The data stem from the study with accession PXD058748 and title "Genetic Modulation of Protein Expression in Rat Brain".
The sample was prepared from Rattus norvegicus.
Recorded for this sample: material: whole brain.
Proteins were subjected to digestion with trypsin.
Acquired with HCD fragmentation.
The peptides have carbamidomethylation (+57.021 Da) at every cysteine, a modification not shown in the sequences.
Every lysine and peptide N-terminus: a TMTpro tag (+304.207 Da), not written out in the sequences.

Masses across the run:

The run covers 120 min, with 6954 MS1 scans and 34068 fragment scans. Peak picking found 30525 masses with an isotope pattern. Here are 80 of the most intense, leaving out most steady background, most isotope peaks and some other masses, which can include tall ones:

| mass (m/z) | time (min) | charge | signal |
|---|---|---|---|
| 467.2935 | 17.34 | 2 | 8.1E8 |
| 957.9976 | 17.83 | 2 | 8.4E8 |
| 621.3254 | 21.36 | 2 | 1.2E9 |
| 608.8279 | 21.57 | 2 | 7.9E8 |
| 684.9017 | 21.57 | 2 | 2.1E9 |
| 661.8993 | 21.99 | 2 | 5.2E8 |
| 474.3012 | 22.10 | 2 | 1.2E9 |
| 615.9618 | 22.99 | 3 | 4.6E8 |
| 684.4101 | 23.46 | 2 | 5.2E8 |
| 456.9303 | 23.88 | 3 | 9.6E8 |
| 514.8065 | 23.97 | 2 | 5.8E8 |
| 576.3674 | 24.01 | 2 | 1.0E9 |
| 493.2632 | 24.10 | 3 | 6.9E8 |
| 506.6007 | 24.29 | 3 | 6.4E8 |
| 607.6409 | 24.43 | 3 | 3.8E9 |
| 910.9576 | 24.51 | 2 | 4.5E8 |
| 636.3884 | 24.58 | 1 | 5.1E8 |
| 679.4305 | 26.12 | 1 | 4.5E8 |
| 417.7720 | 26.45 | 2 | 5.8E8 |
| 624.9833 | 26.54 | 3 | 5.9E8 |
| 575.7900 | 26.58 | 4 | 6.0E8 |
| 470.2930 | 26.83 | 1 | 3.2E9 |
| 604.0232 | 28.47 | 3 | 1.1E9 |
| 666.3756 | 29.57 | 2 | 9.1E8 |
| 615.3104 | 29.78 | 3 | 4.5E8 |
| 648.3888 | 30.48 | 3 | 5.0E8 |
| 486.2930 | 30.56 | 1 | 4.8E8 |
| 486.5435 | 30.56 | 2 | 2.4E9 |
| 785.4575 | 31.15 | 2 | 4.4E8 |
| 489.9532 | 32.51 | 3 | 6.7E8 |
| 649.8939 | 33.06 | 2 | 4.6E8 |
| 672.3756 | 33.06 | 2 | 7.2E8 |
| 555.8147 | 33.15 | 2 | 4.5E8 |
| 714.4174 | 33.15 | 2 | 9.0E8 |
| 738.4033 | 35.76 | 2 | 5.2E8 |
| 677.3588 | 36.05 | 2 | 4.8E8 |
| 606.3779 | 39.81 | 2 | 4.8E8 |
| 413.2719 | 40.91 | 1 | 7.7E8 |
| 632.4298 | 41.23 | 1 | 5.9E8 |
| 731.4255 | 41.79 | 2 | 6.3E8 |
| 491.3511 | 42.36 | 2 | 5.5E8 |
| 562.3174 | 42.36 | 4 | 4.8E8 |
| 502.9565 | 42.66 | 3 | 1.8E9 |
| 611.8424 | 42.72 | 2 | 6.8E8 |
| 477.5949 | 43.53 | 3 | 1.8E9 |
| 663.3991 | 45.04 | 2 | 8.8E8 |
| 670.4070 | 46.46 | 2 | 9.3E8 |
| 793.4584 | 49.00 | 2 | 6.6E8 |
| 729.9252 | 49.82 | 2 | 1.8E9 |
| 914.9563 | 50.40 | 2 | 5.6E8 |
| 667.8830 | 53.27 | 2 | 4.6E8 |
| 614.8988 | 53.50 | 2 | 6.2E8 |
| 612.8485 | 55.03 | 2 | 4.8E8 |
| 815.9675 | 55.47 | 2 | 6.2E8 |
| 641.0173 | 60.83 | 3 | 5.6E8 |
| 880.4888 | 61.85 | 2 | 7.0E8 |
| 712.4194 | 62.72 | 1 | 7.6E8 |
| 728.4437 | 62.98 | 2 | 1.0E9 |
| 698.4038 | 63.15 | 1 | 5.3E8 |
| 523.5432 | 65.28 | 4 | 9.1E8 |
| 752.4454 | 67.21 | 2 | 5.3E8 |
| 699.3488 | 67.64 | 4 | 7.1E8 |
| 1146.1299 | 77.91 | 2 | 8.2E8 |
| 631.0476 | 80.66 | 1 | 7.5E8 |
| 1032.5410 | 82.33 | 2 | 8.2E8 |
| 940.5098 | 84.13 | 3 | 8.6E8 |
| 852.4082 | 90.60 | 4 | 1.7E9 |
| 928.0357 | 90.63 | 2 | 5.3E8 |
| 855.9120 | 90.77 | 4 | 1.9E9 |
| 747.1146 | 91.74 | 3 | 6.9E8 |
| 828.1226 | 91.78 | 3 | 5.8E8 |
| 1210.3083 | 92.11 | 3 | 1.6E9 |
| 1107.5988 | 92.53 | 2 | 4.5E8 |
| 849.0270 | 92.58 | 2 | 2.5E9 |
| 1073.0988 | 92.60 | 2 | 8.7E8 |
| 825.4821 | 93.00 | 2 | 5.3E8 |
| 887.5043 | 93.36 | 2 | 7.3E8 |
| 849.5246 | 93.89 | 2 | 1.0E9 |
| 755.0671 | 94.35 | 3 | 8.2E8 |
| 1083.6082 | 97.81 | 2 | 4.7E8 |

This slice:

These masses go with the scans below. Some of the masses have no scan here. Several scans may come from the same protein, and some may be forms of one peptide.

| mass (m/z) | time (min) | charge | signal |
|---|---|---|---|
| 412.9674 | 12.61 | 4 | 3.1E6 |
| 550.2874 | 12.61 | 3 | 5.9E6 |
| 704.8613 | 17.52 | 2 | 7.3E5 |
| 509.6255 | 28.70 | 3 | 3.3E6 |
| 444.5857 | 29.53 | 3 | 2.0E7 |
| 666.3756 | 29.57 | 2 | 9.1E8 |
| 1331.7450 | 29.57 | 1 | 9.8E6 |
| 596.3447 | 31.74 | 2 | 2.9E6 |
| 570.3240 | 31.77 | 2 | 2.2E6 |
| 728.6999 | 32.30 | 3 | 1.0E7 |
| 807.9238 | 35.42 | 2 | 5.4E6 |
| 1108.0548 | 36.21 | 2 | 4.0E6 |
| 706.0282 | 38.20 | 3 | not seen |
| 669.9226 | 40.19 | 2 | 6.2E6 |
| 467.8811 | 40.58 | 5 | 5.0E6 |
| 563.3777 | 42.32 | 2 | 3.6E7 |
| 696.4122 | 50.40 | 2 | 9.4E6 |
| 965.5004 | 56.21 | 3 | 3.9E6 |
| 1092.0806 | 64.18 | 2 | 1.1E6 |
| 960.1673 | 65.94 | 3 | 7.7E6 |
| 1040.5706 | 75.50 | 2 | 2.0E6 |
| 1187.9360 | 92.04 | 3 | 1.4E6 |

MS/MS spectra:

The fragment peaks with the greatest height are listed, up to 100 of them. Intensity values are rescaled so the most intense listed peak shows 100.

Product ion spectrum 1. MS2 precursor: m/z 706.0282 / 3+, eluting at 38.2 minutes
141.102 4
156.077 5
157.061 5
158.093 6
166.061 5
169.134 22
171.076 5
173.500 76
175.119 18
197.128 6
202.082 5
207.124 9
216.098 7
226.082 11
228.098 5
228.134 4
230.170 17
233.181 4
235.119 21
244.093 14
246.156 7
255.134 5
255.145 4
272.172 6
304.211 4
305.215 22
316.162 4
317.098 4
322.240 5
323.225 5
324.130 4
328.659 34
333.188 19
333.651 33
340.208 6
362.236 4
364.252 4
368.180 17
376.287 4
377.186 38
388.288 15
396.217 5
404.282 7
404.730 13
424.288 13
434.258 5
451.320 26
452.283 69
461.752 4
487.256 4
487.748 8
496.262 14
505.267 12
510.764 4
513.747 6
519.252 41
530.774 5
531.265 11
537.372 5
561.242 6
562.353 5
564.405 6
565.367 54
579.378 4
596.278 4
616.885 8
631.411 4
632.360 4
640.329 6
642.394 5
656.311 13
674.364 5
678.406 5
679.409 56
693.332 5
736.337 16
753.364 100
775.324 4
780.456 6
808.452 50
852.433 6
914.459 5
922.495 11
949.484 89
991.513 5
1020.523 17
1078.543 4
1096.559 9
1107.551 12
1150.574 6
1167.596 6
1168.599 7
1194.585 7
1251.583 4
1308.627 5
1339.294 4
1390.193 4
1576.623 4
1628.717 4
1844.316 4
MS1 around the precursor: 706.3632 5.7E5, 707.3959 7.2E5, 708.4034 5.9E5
Assigned peaks:
mz,ion
753.364,y7
949.484,y9
452.283,b1
679.409,b3
565.367,b2
808.452,b4
519.252,y5
377.186,y7^2+
328.659,y6^2+
305.215,tag ion
169.134,internal PV-CO
235.119,internal PH
333.188,y3
175.119,y1
1020.523,y10
368.180,y7-H2O^2+
736.337,y7-NH3
244.093,internal NE
656.311,y6
424.288,a1
1107.551,y11
922.495,b5
226.082,internal NE-H2O
1096.559,b7
207.124,internal PH-CO
1168.599,b8 iso1
216.098,internal NE-CO
1194.585,y12
246.156,y2
1167.596,b8
197.128,internal PV
158.093,y1-NH3
1150.574,b8-NH3
780.456,a4
852.433,y8
1308.627,y13
991.513,b6-H2O
537.372,a2
202.082,internal NS
228.134,internal LN
1078.543,b7-H2O
324.130,internal HGE
510.764,y10^2+
316.162,y3-NH3
Putative peptide: FLNENSSAPVPHGESAR
Probability correct: 0.99

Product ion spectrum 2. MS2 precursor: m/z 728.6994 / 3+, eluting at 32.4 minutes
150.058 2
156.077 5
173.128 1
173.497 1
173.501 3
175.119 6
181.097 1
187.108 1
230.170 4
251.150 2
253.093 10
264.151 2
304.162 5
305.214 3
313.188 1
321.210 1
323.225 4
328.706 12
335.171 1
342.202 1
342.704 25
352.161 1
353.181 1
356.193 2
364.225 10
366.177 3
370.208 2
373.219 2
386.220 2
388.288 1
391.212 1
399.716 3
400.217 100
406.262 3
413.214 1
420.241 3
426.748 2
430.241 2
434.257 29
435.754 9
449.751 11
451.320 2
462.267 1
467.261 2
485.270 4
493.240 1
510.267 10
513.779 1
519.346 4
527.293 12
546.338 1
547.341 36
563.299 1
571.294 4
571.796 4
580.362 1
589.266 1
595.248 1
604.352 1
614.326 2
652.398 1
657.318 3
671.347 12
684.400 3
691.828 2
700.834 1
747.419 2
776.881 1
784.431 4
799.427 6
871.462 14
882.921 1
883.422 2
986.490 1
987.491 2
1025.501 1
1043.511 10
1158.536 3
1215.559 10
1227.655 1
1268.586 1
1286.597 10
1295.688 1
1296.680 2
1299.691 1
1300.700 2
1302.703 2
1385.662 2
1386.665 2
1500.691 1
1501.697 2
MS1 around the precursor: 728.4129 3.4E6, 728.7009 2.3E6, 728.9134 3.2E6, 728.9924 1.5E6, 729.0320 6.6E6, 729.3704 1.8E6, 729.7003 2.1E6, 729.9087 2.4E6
Assigned peaks:
mz,ion
400.217,b4^2+
547.341,b2
434.257,b1
342.704,b3^2+
871.462,y9
671.347,y7
527.293,y5
449.751,b5^2+
1286.597,y14
510.267,y5-NH3
1043.511,y11
253.093,internal HD
1215.559,y13
175.119,y1
799.427,b4
519.346,a2
784.431,y8
485.270,b6^2+
571.796,b8^2+ iso1
571.294,b8^2+
366.177,internal IHD
305.214,tag ion
406.262,a1
657.318,b10^2+
684.400,b3
1158.536,y12
614.326,y6
691.828,b11-H2O^2+
356.193,y3-NH3
251.150,internal IH
1386.665,y15 iso1
1385.662,y15
264.151,y5^2+
1501.697,y16 iso1
373.219,y3
430.241,y4
391.212,b4-H2O^2+
1268.586,y14-H2O
352.161,internal HDV
1500.691,y16
1025.501,y11-H2O
986.490,y10
700.834,b11^2+
353.181,internal PGPT
776.881,b13-H2O^2+
413.214,y4-NH3
513.779,b7^2+
Putative peptide: EIHDVAGDGDSLGSPGPTR
Probability correct: 0.99

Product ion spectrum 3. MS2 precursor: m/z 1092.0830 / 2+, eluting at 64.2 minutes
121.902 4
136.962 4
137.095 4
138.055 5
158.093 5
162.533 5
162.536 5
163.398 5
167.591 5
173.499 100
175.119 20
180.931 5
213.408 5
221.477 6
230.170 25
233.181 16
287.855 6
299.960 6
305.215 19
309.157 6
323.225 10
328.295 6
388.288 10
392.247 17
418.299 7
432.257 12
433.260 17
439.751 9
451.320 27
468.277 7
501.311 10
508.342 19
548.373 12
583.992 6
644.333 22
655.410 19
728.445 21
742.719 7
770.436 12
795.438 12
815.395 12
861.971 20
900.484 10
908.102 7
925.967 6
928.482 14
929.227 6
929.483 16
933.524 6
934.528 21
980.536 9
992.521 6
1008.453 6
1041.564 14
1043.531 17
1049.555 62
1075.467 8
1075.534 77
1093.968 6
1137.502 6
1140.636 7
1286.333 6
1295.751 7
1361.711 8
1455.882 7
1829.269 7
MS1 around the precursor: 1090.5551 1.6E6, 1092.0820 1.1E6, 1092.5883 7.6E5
Assigned peaks:
mz,ion
451.320,y1
644.333,b3
305.215,tag ion
508.342,y2
655.410,y3
392.247,b1
1043.531,y7
929.483,b6 iso1
1041.564,b7
928.482,b6
770.436,y4
815.395,b5
501.311,a2
900.484,a6
1140.636,b8
Putative peptide: SHDGNLLVSADDFGK
Probability correct: 0.99

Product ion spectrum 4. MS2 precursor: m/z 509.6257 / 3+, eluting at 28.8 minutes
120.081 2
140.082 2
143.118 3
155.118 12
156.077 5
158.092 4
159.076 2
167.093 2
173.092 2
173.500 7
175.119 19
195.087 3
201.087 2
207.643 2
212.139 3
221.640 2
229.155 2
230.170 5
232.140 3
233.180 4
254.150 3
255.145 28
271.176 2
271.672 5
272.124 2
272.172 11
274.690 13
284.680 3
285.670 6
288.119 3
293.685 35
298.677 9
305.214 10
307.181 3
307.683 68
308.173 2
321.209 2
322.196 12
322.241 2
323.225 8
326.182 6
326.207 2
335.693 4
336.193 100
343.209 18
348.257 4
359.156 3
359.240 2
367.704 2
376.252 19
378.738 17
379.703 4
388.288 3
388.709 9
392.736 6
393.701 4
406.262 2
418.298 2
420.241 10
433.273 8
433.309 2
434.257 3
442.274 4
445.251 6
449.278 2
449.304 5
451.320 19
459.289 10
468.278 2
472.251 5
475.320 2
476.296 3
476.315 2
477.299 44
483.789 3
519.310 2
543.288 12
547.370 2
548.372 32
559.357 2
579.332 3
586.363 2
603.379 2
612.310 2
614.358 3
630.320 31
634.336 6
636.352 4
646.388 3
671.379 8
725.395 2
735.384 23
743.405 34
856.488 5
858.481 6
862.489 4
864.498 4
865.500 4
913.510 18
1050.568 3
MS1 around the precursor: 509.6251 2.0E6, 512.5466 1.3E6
Assigned peaks:
mz,ion
336.193,b4^2+
307.683,b3^2+
477.299,b2
743.405,y7
630.320,y6
255.145,y2-NH3
376.252,b1
175.119,y1
913.510,y9
343.209,y3
543.288,y5
272.172,y2
305.214,tag ion
459.289,b2-H2O
298.677,b3-H2O^2+
671.379,b4
326.182,y3-NH3
392.736,b5^2+
856.488,y8
449.304,a2
472.251,y4
158.092,y1-NH3
348.257,a1
483.789,b7-H2O^2+
614.358,b3
288.119,internal SAE
195.087,internal HG
1050.568,y10
359.156,internal SAEA
167.093,internal HG-CO
519.310,b8-H2O^2+
725.395,y7-H2O
201.087,internal AE
612.310,y6-H2O
272.124,internal AEA
449.278,b6^2+
159.076,internal SA
173.092,internal AE-CO
308.173,internal HGI
586.363,a3
Putative peptide: ATHGILSAEAPR
Probability correct: 0.99

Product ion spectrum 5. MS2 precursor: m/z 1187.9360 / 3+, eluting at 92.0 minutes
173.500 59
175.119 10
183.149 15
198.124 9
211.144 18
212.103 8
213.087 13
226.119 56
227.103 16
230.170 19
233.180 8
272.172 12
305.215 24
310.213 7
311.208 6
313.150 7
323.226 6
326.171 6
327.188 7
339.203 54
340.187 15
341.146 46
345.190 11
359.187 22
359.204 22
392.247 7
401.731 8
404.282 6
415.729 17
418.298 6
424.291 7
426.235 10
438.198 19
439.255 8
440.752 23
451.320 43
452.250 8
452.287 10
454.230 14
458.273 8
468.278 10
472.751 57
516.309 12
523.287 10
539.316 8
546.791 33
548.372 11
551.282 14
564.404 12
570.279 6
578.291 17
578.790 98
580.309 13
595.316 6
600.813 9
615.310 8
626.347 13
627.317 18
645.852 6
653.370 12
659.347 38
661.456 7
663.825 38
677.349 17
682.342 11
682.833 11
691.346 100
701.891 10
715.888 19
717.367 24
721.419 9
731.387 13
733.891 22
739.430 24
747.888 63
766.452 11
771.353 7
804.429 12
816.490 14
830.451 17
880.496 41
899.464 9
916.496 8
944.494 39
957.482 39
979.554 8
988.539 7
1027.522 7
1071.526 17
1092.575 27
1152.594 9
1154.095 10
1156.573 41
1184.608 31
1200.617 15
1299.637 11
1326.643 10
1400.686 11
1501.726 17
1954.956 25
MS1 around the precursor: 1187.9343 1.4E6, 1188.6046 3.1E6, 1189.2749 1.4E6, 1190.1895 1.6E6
Assigned peaks:
mz,ion
691.346,b9^2+
578.790,b7^2+
747.888,b10^2+
472.751,b5^2+
226.119,internal PQ
339.203,internal PQL
341.146,internal DPQ
1156.573,b7
880.496,b5-CH4SO
944.494,b5
957.482,y8
1184.608,y10
1092.575,b7-CH4SO
1954.956,y17
305.215,tag ion
717.367,b3
359.187,b3^2+
359.204,y3
438.198,internal PDPQ
211.144,internal IP
627.317,b8^2+
1071.526,y9
1501.726,y13
415.729,b4^2+
830.451,b4
227.103,internal PE
183.149,internal IP-CO
551.282,internal PDPQL
454.230,internal DPQL
213.087,internal PD
731.387,y6
580.309,b2
804.429,b11^2+
653.370,b3-CH4SO
516.309,b2-CH4SO
272.172,y2
766.452,b4-CH4SO
1400.686,y12
1299.637,y11
682.833,b9-NH3^2+
682.342,b9-H2O^2+
175.119,y1
452.287,internal PQLI
198.124,internal PQ-CO
439.255,internal LIPD
458.273,y4
212.103,internal NP
452.250,b1
916.496,a5
570.279,b7-NH3^2+
326.171,internal IPD
Putative peptide: M(+15.99)QHLNPDPQLIPDQITTDINPECLVSPR
Probability correct: 0.99

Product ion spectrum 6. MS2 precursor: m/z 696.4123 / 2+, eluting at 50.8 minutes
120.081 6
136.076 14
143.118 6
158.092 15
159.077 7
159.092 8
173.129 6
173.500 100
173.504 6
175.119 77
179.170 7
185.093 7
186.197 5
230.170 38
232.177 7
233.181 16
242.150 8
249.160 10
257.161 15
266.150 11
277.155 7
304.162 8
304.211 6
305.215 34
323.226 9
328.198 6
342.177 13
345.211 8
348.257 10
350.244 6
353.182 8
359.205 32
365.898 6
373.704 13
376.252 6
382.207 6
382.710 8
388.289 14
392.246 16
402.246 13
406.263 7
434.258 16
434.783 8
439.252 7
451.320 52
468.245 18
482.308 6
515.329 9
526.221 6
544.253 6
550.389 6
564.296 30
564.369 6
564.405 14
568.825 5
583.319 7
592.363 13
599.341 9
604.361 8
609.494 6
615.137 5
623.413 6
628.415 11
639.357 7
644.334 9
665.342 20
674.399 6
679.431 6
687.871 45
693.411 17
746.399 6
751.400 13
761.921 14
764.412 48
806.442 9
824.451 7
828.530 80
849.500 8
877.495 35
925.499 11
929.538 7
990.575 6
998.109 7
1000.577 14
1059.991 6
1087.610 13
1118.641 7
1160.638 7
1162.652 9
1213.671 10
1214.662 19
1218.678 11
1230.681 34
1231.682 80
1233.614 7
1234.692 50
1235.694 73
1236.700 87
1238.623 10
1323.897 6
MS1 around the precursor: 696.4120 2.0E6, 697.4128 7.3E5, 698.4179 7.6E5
Assigned peaks:
mz,ion
828.530,y8
175.119,y1
764.412,b5
877.495,b6
305.215,tag ion
564.296,b3
665.342,b4
392.246,b1
158.092,y1-NH3
257.161,y2-NH3
1000.577,y10
402.246,y4
628.415,y6
515.329,y5
849.500,a6
242.150,internal IGA
1118.641,b9
328.198,y3-NH3
746.399,b5-H2O
990.575,b7
Putative peptide: SGDTVLIGAVR
Probability correct: 0.99

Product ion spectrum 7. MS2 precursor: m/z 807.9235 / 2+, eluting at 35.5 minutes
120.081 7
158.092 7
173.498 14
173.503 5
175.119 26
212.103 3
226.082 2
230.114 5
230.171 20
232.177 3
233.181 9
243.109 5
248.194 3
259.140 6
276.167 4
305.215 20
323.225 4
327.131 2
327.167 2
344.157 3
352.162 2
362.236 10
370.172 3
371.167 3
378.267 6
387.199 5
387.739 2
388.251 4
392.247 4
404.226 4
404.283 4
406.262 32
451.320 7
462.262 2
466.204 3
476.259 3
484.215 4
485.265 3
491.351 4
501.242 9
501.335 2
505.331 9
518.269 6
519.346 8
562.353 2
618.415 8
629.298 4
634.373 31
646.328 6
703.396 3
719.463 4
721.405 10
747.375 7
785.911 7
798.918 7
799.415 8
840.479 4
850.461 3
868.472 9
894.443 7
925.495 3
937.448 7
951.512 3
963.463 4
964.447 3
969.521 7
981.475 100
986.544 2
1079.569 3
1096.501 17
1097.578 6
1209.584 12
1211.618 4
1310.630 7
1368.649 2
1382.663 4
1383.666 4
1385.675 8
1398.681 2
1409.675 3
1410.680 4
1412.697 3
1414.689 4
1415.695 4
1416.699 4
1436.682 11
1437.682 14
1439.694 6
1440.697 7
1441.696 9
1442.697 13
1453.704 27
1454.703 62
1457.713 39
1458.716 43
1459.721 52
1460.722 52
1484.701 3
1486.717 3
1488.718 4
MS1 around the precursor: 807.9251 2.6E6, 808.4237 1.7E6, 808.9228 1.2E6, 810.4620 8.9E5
Assigned peaks:
mz,ion
981.475,y8
406.262,b1
634.373,b3
175.119,y1
305.215,tag ion
1096.501,y9
1209.584,y10
721.405,b4
868.472,b5
501.242,y4-NH3
519.346,b2
799.415,prec-NH3^2+
120.081,imm F
969.521,b6
158.092,y1-NH3
894.443,y7
747.375,y6
798.918,prec-H2O^2+
378.267,a1
646.328,y5
259.140,y2-NH3
1097.578,b7
518.269,y4
387.199,y3-NH3
276.167,y2
404.226,y3
491.351,a2
840.479,a5
963.463,y8-H2O
629.298,y5-NH3
1211.618,b8
371.167,internal QNQ
964.447,y8-NH3
703.396,b4-H2O
951.512,b6-H2O
344.157,internal TQN
1079.569,b7-H2O
850.461,b5-H2O
501.335,b2-H2O
Putative peptide: TIDSFTQNQTR
Probability correct: 0.99

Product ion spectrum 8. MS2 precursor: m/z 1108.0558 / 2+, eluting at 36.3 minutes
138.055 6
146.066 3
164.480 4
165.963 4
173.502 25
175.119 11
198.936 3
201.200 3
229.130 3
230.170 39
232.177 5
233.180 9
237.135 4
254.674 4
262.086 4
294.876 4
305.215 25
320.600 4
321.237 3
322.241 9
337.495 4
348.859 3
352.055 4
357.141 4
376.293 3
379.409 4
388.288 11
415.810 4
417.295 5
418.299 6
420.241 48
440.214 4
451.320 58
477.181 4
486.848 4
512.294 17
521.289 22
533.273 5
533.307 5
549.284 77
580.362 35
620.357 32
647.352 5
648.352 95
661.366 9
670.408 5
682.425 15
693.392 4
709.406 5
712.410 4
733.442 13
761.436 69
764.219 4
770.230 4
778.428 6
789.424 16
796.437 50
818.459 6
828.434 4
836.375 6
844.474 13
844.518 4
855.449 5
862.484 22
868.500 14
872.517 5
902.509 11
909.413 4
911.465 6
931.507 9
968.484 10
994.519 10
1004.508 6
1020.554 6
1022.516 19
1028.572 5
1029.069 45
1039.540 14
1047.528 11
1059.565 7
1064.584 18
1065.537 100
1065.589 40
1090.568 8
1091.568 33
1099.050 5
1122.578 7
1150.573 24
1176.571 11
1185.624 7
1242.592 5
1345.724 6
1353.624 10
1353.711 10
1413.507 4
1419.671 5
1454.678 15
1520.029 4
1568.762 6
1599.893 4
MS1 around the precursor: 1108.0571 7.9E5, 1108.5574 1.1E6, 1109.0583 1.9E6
Assigned peaks:
mz,ion
1065.537,y7
648.352,b3
549.284,b2
761.436,b4
451.320,y1
796.437,y4
420.241,b1
580.362,y2
620.357,a3
305.215,tag ion
1150.573,b7
521.289,a2
862.484,b5
1022.516,b6
1454.678,y10
733.442,a4
844.474,b5-H2O
1047.528,y7-H2O
1176.571,y8-NH3
1353.624,y9
968.484,y6
994.519,a6
1122.578,a7
1004.508,b6-H2O
778.428,y4-H2O
911.465,y5
709.406,y3
533.273,y7^2+
1099.050,prec-H2O^2+
1419.671,b10
262.086,internal TC
357.141,internal PGDS
Putative peptide: DEVITCQPGDSEEK
Probability correct: 0.99

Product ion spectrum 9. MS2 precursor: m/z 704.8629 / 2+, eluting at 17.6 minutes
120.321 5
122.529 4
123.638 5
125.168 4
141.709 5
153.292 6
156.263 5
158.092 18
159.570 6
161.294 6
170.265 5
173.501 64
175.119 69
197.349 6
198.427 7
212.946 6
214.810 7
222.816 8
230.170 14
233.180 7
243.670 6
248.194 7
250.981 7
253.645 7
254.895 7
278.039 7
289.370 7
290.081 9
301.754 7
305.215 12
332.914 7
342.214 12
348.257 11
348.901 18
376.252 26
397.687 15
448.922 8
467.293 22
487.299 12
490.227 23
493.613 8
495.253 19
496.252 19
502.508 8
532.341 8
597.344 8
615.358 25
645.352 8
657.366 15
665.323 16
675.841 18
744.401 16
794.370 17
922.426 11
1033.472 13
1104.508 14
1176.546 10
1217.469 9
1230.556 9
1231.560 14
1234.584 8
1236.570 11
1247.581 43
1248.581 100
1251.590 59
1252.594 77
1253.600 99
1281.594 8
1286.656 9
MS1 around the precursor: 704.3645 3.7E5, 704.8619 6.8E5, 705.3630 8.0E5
Assigned peaks:
mz,ion
175.119,y1
376.252,b1
615.358,y6
158.092,y1-NH3
794.370,b4
665.323,b3
744.401,y7
1033.472,y9
342.214,y3-NH3
305.215,tag ion
487.299,y5
348.257,a1
922.426,b5
Putative peptide: ACEEQGAALR
Probability correct: 0.99

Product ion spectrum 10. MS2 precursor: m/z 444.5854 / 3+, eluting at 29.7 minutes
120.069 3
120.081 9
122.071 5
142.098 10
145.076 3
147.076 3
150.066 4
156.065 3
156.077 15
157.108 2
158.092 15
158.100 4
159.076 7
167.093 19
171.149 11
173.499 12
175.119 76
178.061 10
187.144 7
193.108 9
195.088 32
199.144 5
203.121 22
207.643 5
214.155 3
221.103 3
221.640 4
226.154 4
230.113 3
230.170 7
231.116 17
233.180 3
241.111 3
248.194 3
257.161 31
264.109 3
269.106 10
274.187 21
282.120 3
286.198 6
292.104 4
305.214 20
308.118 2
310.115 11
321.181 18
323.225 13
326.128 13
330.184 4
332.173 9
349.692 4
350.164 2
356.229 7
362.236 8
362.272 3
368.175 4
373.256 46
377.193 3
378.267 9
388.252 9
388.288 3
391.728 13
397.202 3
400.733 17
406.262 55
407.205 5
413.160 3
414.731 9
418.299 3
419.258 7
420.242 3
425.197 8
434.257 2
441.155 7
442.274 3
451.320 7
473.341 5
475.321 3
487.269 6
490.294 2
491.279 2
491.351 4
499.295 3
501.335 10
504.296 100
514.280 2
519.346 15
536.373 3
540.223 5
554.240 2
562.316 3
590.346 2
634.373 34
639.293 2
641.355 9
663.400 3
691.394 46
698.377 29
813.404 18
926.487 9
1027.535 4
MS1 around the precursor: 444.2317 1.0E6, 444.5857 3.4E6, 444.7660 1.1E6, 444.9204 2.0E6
Assigned peaks:
mz,ion
504.296,y4
175.119,y1
406.262,b1
691.394,b4
373.256,y3
634.373,b3
195.088,internal GH
257.161,y2-NH3
698.377,y6
203.121,internal MV-CO
274.187,y2
305.214,tag ion
167.093,internal GH-CO
321.181,y5^2+
813.404,y7
231.116,internal MV
519.346,b2
158.092,y1-NH3
326.128,internal GHM
171.149,internal VV-CO
310.115,internal DGH
501.335,b2-H2O
269.106,internal HM
641.355,y5
414.731,b5^2+
378.267,a1
926.487,y8
425.197,internal GHMV
356.229,y3-NH3
441.155,internal DGHM
487.269,y4-NH3
199.144,internal VV
407.205,y7^2+
330.184,internal MVV
349.692,y6^2+
368.175,internal HMV
491.351,a2
663.400,a4
241.111,internal HM-CO
157.108,y1-H2O
Putative peptide: TLDGHMVVR
Probability correct: 0.99

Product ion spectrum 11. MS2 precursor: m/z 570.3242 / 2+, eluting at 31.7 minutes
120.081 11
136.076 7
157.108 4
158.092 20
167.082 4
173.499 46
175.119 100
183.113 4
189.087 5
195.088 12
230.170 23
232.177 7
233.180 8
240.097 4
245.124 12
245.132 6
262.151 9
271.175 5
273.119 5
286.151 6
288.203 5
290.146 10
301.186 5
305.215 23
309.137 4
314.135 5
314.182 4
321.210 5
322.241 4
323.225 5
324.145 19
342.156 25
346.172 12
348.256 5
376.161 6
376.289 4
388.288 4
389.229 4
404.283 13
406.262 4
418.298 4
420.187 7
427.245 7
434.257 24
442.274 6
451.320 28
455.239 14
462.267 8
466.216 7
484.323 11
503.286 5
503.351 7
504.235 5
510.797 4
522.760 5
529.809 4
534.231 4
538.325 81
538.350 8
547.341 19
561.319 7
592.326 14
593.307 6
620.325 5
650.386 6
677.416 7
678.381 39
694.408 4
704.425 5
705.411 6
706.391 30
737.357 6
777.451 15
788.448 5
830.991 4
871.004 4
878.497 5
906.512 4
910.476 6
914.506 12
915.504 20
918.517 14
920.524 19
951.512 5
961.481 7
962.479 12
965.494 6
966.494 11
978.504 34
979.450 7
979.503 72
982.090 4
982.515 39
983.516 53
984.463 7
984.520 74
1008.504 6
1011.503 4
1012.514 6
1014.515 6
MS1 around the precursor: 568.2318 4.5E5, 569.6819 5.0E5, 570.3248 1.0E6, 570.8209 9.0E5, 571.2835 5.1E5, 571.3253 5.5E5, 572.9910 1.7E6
Assigned peaks:
mz,ion
175.119,y1
678.381,b3
706.391,y6
434.257,b1
305.215,tag ion
158.092,y1-NH3
547.341,b2
777.451,b4
245.124,y2-NH3
346.172,y3-NH3
262.151,y2
462.267,y4
561.319,prec-H2O^2+
650.386,a3
593.307,y5
878.497,b5
406.262,a1
157.108,y1-H2O
Putative peptide: ELMVTSR
Probability correct: 0.98

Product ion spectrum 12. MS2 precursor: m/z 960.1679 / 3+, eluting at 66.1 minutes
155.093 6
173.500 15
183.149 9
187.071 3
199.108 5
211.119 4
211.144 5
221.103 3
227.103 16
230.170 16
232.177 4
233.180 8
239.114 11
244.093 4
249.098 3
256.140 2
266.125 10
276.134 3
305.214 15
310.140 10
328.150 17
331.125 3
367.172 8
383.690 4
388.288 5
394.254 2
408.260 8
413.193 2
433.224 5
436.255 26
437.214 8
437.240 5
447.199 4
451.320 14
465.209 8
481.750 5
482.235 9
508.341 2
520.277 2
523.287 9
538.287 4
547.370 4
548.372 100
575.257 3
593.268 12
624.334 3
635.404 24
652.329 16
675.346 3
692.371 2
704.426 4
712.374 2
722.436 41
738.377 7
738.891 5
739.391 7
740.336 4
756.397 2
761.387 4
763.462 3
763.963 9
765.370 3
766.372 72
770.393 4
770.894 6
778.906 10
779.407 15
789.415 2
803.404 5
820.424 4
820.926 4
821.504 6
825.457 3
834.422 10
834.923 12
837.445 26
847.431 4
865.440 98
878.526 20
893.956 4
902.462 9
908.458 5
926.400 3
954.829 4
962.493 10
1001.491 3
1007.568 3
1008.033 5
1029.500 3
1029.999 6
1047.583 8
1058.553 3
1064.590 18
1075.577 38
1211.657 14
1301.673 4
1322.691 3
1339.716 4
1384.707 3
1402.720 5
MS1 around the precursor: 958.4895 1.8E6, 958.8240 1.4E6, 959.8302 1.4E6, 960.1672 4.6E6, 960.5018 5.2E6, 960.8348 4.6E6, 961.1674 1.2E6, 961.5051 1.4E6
Assigned peaks:
mz,ion
548.372,y2
865.440,b5
766.372,b4
722.436,y4
1075.577,b7
837.445,a5
436.255,b1
635.404,y3
878.526,y6
1064.590,y8
328.150,internal PET
652.329,b3
227.103,internal PE
305.214,tag ion
451.320,y1
1211.657,y9
834.923,b12^2+ iso1
593.268,internal PETHQ
239.114,internal TH
266.125,internal HQ
310.140,internal PET-H2O
834.422,b12^2+
962.493,b6
902.462,y14^2+
523.287,b2
183.149,internal PL-CO
1047.583,a7
367.172,internal THQ
465.209,internal PETH
408.260,a1
738.377,a4
739.391,y11^2+ iso1
770.894,b11^2+ iso1
1029.999,b16^2+ iso1
821.504,y5
738.891,y11^2+
211.144,internal PL
1402.720,b10
437.240,internal PLPE
199.108,internal PE-CO
770.393,b11^2+
1301.673,b9
244.093,internal EN
761.387,b11-H2O^2+
893.956,y14-NH3^2+
211.119,internal TH-CO
847.431,b5-H2O
1339.716,y10
538.287,internal PLPET
704.426,y4-H2O
740.336,internal PETHQF
624.334,a3
331.125,internal SEN
1007.568,y7
1384.707,b10-H2O
1058.553,b7-NH3
221.103,internal TH-H2O
1322.691,y10-NH3
1029.500,b16^2+
675.346,internal PLPETH
187.071,internal GE
276.134,internal QF
413.193,internal HQF
789.415,y12^2+
Putative peptide: MSENVPLPETHQFGEGVSSPK
Probability correct: 0.99

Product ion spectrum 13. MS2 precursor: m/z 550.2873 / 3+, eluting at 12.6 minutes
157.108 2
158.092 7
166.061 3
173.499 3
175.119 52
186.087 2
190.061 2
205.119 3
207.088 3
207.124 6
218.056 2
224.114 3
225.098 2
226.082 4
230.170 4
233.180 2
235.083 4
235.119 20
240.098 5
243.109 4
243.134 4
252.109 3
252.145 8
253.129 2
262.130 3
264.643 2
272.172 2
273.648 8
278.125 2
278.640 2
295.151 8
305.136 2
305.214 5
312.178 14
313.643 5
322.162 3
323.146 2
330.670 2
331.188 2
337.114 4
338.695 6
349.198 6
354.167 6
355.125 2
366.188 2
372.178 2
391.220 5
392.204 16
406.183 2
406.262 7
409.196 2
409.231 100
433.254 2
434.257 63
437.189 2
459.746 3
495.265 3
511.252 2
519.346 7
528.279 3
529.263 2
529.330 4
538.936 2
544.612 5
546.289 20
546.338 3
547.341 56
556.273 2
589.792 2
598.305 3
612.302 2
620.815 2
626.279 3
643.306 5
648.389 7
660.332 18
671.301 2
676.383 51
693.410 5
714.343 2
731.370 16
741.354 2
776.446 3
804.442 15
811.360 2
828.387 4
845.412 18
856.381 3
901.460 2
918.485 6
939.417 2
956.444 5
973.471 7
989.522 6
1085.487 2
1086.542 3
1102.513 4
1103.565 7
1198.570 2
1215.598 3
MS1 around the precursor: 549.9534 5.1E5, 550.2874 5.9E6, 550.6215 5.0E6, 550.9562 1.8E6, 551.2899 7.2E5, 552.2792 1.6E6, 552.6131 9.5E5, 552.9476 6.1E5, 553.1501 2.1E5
Assigned peaks:
mz,ion
409.231,y3
434.257,b1
547.341,b2
175.119,y1
676.383,b3
235.119,internal HP
546.289,y4
660.332,y5
845.412,y7
731.370,y6
392.204,y3-NH3
804.442,b4
312.178,y2
295.151,y2-NH3
273.648,y4^2+
973.471,y8
519.346,a2
406.262,a1
648.389,a3
158.092,y1-NH3
1103.565,b7
918.485,b5
207.124,internal HP-CO
989.522,b6
544.612,prec-NH3^3+
643.306,y5-NH3
305.214,tag ion
956.444,y8-NH3
391.220,y3-H2O
1102.513,y9
828.387,y7-NH3
243.134,internal LE
243.109,internal QN
529.330,b2-H2O
252.109,internal NH
1215.598,y10
205.119,y3^2+
776.446,a4
224.114,internal NH-CO
1086.542,b7-NH3
528.279,y4-H2O
714.343,y6-NH3
157.108,y1-H2O
1085.487,y9-NH3
901.460,b5-NH3
1198.570,y10-NH3
372.178,internal HPH
186.087,internal NA
612.302,b8-NH3^2+
323.146,internal ANH
330.670,y5^2+
620.815,b8^2+
529.263,y4-NH3
366.188,y6^2+
437.189,internal NANH
Putative peptide: ELEQNANHPHR
Probability correct: 0.99

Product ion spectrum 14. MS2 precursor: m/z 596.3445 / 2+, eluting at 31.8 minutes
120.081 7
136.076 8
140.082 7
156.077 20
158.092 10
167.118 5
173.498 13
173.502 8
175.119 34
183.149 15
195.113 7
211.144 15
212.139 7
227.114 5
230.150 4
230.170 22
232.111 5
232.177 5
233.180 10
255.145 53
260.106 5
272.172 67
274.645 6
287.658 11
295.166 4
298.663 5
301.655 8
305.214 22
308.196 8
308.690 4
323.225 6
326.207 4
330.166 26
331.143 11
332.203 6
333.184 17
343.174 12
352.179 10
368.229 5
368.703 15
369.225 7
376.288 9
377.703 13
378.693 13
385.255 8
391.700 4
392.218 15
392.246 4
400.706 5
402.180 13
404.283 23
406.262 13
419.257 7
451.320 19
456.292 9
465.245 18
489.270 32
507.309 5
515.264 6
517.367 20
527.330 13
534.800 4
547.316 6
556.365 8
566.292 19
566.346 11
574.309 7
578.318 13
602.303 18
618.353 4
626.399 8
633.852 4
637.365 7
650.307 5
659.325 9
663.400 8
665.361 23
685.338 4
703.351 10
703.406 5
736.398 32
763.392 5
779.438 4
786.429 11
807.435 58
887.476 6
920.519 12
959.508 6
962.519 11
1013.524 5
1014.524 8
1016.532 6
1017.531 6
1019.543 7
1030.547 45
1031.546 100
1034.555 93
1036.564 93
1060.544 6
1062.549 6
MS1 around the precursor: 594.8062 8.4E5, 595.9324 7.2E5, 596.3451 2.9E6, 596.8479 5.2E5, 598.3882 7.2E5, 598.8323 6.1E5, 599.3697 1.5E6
Assigned peaks:
mz,ion
272.172,y2
807.435,b5
255.145,y2-NH3
175.119,y1
736.398,b4
665.361,b3
305.214,tag ion
566.292,b2
402.180,internal CVAA
406.262,b1
527.330,y5
920.519,b6
331.143,internal CVA
786.429,y7
158.092,y1-NH3
456.292,y4
626.399,y6
385.255,y3
637.365,a3
368.229,y3-NH3
779.438,a5
Putative peptide: TCVAAIPR
Probability correct: 0.99

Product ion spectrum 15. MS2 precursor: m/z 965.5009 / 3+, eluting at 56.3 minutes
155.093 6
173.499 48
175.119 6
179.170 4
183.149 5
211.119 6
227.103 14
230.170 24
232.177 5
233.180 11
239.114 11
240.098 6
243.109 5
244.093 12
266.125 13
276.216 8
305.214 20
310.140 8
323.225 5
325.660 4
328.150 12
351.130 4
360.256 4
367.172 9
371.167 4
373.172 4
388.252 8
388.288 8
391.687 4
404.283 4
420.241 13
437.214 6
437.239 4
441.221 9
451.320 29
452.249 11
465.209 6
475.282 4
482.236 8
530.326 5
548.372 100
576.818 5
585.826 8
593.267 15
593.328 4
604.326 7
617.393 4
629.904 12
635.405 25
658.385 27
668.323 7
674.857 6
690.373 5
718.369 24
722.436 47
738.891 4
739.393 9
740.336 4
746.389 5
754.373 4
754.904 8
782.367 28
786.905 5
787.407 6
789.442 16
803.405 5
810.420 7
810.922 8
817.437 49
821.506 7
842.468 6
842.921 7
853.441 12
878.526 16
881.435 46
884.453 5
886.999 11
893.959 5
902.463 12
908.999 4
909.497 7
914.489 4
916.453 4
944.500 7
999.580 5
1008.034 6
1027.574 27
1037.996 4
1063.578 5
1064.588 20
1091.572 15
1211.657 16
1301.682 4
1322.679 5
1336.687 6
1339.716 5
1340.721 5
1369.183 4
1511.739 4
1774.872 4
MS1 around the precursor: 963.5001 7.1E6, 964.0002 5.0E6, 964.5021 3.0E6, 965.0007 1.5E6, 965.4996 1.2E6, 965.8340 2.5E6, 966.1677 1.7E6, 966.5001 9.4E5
Against scan 12, this peptide measures about 16.00 Da heavier. Recurring here: scan 12's y4, y5, y6, y8, y9, y10, y11^2+ and y14^2+. Moved by the same mass: scan 12's b1 to 452.249, b3 to 668.323, b4 to 782.367, b5 to 881.435, b7 to 1091.572.
Assigned peaks:
mz,ion
548.372,y2
817.437,b5-CH4SO
722.436,y4
881.435,b5
451.320,y1
782.367,b4
1027.574,b7-CH4SO
635.405,y3
718.369,b4-CH4SO
305.214,tag ion
1064.588,y8
1211.657,y9
878.526,y6
1091.572,b7
593.267,internal PETHQ
853.441,a5
328.150,internal PET
902.463,y14^2+
244.093,internal GEG
452.249,b1
367.172,internal THQ
310.140,internal PET-H2O
821.506,y5
604.326,b3-CH4SO
668.323,b3
465.209,internal PETH
1340.721,y10 iso1
1322.679,y10-NH3
1063.578,a7
1339.716,y10
475.282,b2-CH4SO
373.172,internal EGVS
740.336,internal PETHQF
914.489,b6-CH4SO
617.393,y3-H2O
437.239,internal PLPE
754.373,a4
738.891,y11^2+
Putative peptide: M(+15.99)SENVPLPETHQFGEGVSSPK
Probability correct: 0.99

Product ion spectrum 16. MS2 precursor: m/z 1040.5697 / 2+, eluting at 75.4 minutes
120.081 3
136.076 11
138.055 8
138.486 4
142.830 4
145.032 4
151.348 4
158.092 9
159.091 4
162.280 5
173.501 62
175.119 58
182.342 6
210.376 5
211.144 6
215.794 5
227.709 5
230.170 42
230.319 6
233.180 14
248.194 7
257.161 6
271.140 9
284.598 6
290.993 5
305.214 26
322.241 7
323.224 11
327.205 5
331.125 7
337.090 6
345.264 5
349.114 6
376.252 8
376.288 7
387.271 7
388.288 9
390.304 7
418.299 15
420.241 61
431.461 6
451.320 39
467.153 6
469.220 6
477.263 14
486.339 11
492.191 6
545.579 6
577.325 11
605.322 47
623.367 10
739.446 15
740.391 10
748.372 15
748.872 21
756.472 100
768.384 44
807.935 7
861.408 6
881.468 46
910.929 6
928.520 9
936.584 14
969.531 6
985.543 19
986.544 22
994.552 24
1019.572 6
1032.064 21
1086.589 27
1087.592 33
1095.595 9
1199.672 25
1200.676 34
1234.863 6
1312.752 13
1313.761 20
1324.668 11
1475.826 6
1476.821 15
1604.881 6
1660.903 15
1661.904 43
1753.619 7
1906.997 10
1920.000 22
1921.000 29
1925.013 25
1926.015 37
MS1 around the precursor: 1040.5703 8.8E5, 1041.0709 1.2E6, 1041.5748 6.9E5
Assigned peaks:
mz,ion
756.472,y7
420.241,b1
175.119,y1
605.322,b3
881.468,b5
768.384,b4
1200.676,y12 iso1
1087.592,y11 iso1
1086.589,y11
305.214,tag ion
1199.672,y12
994.552,b6
986.544,y10 iso1
1032.064,prec-NH3^2+
1313.761,y13 iso1
985.543,y10
739.446,y7-NH3
1660.903,y16
477.263,b2
1312.752,y13
577.325,a3
136.076,imm Y
486.339,y4
1324.668,b10
740.391,a4
158.092,y1-NH3
1095.595,b7
928.520,y9
271.140,internal NGV
387.271,y3
331.125,internal TGGD
257.161,y2-NH3
1475.826,y14
Putative peptide: DGQYLLTGGDNGVVIVR
Probability correct: 0.99

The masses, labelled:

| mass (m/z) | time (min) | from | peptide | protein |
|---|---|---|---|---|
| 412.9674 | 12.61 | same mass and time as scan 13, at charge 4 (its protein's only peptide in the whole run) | ELEQNANHPHR | Bag5 (rests on one peptide) |
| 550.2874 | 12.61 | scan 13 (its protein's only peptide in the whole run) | ELEQNANHPHR | Bag5 (rests on one peptide) |
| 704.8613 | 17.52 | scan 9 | ACEEQGAALR | Eml2 |
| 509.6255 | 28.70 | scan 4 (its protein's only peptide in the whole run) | ATHGILSAEAPR | Prpsap1 (rests on one peptide) |
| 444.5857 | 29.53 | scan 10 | TLDGHMVVR | Ncam1 |
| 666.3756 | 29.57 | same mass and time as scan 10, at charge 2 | TLDGHMVVR | Ncam1 |
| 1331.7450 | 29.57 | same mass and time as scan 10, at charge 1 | TLDGHMVVR | Ncam1 |
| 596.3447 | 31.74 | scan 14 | TCVAAIPR | Fry |
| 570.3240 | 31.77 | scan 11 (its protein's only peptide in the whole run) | ELMVTSR | Fryl (rests on one peptide) |
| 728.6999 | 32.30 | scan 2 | EIHDVAGDGDSLGSPGPTR | Cep170b |
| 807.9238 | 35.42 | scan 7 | TIDSFTQNQTR | Kidins220 |
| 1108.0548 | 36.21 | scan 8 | DEVITCQPGDSEEK | Fry |
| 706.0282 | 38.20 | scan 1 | FLNENSSAPVPHGESAR | Kidins220 |
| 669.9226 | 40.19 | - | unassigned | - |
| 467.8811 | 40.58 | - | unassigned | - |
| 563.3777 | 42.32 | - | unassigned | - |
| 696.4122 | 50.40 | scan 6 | SGDTVLIGAVR | Kidins220 |
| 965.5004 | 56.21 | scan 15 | M(+15.99)SENVPLPETHQFGEGVSSPK | Vgf |
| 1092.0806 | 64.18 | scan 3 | SHDGNLLVSADDFGK | Eml2 |
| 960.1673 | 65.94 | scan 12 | MSENVPLPETHQFGEGVSSPK | Vgf |
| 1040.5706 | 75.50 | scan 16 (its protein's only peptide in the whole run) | DGQYLLTGGDNGVVIVR | Lrba (rests on one peptide) |
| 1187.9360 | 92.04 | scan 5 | M(+15.99)QHLNPDPQLIPDQITTDINPECLVSPR | Fermt2 |

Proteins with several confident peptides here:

- Scans 1, 6 and 7: 3 peptides of Kinase D-interacting substrate of 220 kDa (Kidins220, Q9EQG6). These scans cover residues 268-278, 758-768 and 1282-1298 of its 1762 residues.
- Scans 3 and 9: 2 peptides of EMAP like 2 (Eml2, A0A8L2QPN8). These scans cover residues 95-104 and 774-788 of its 841 residues.
- Scans 8 and 14: 2 peptides of FRY microtubule binding protein (Fry, A0A096MKB4). These scans cover residues 652-659 and 2853-2866 of its 3056 residues.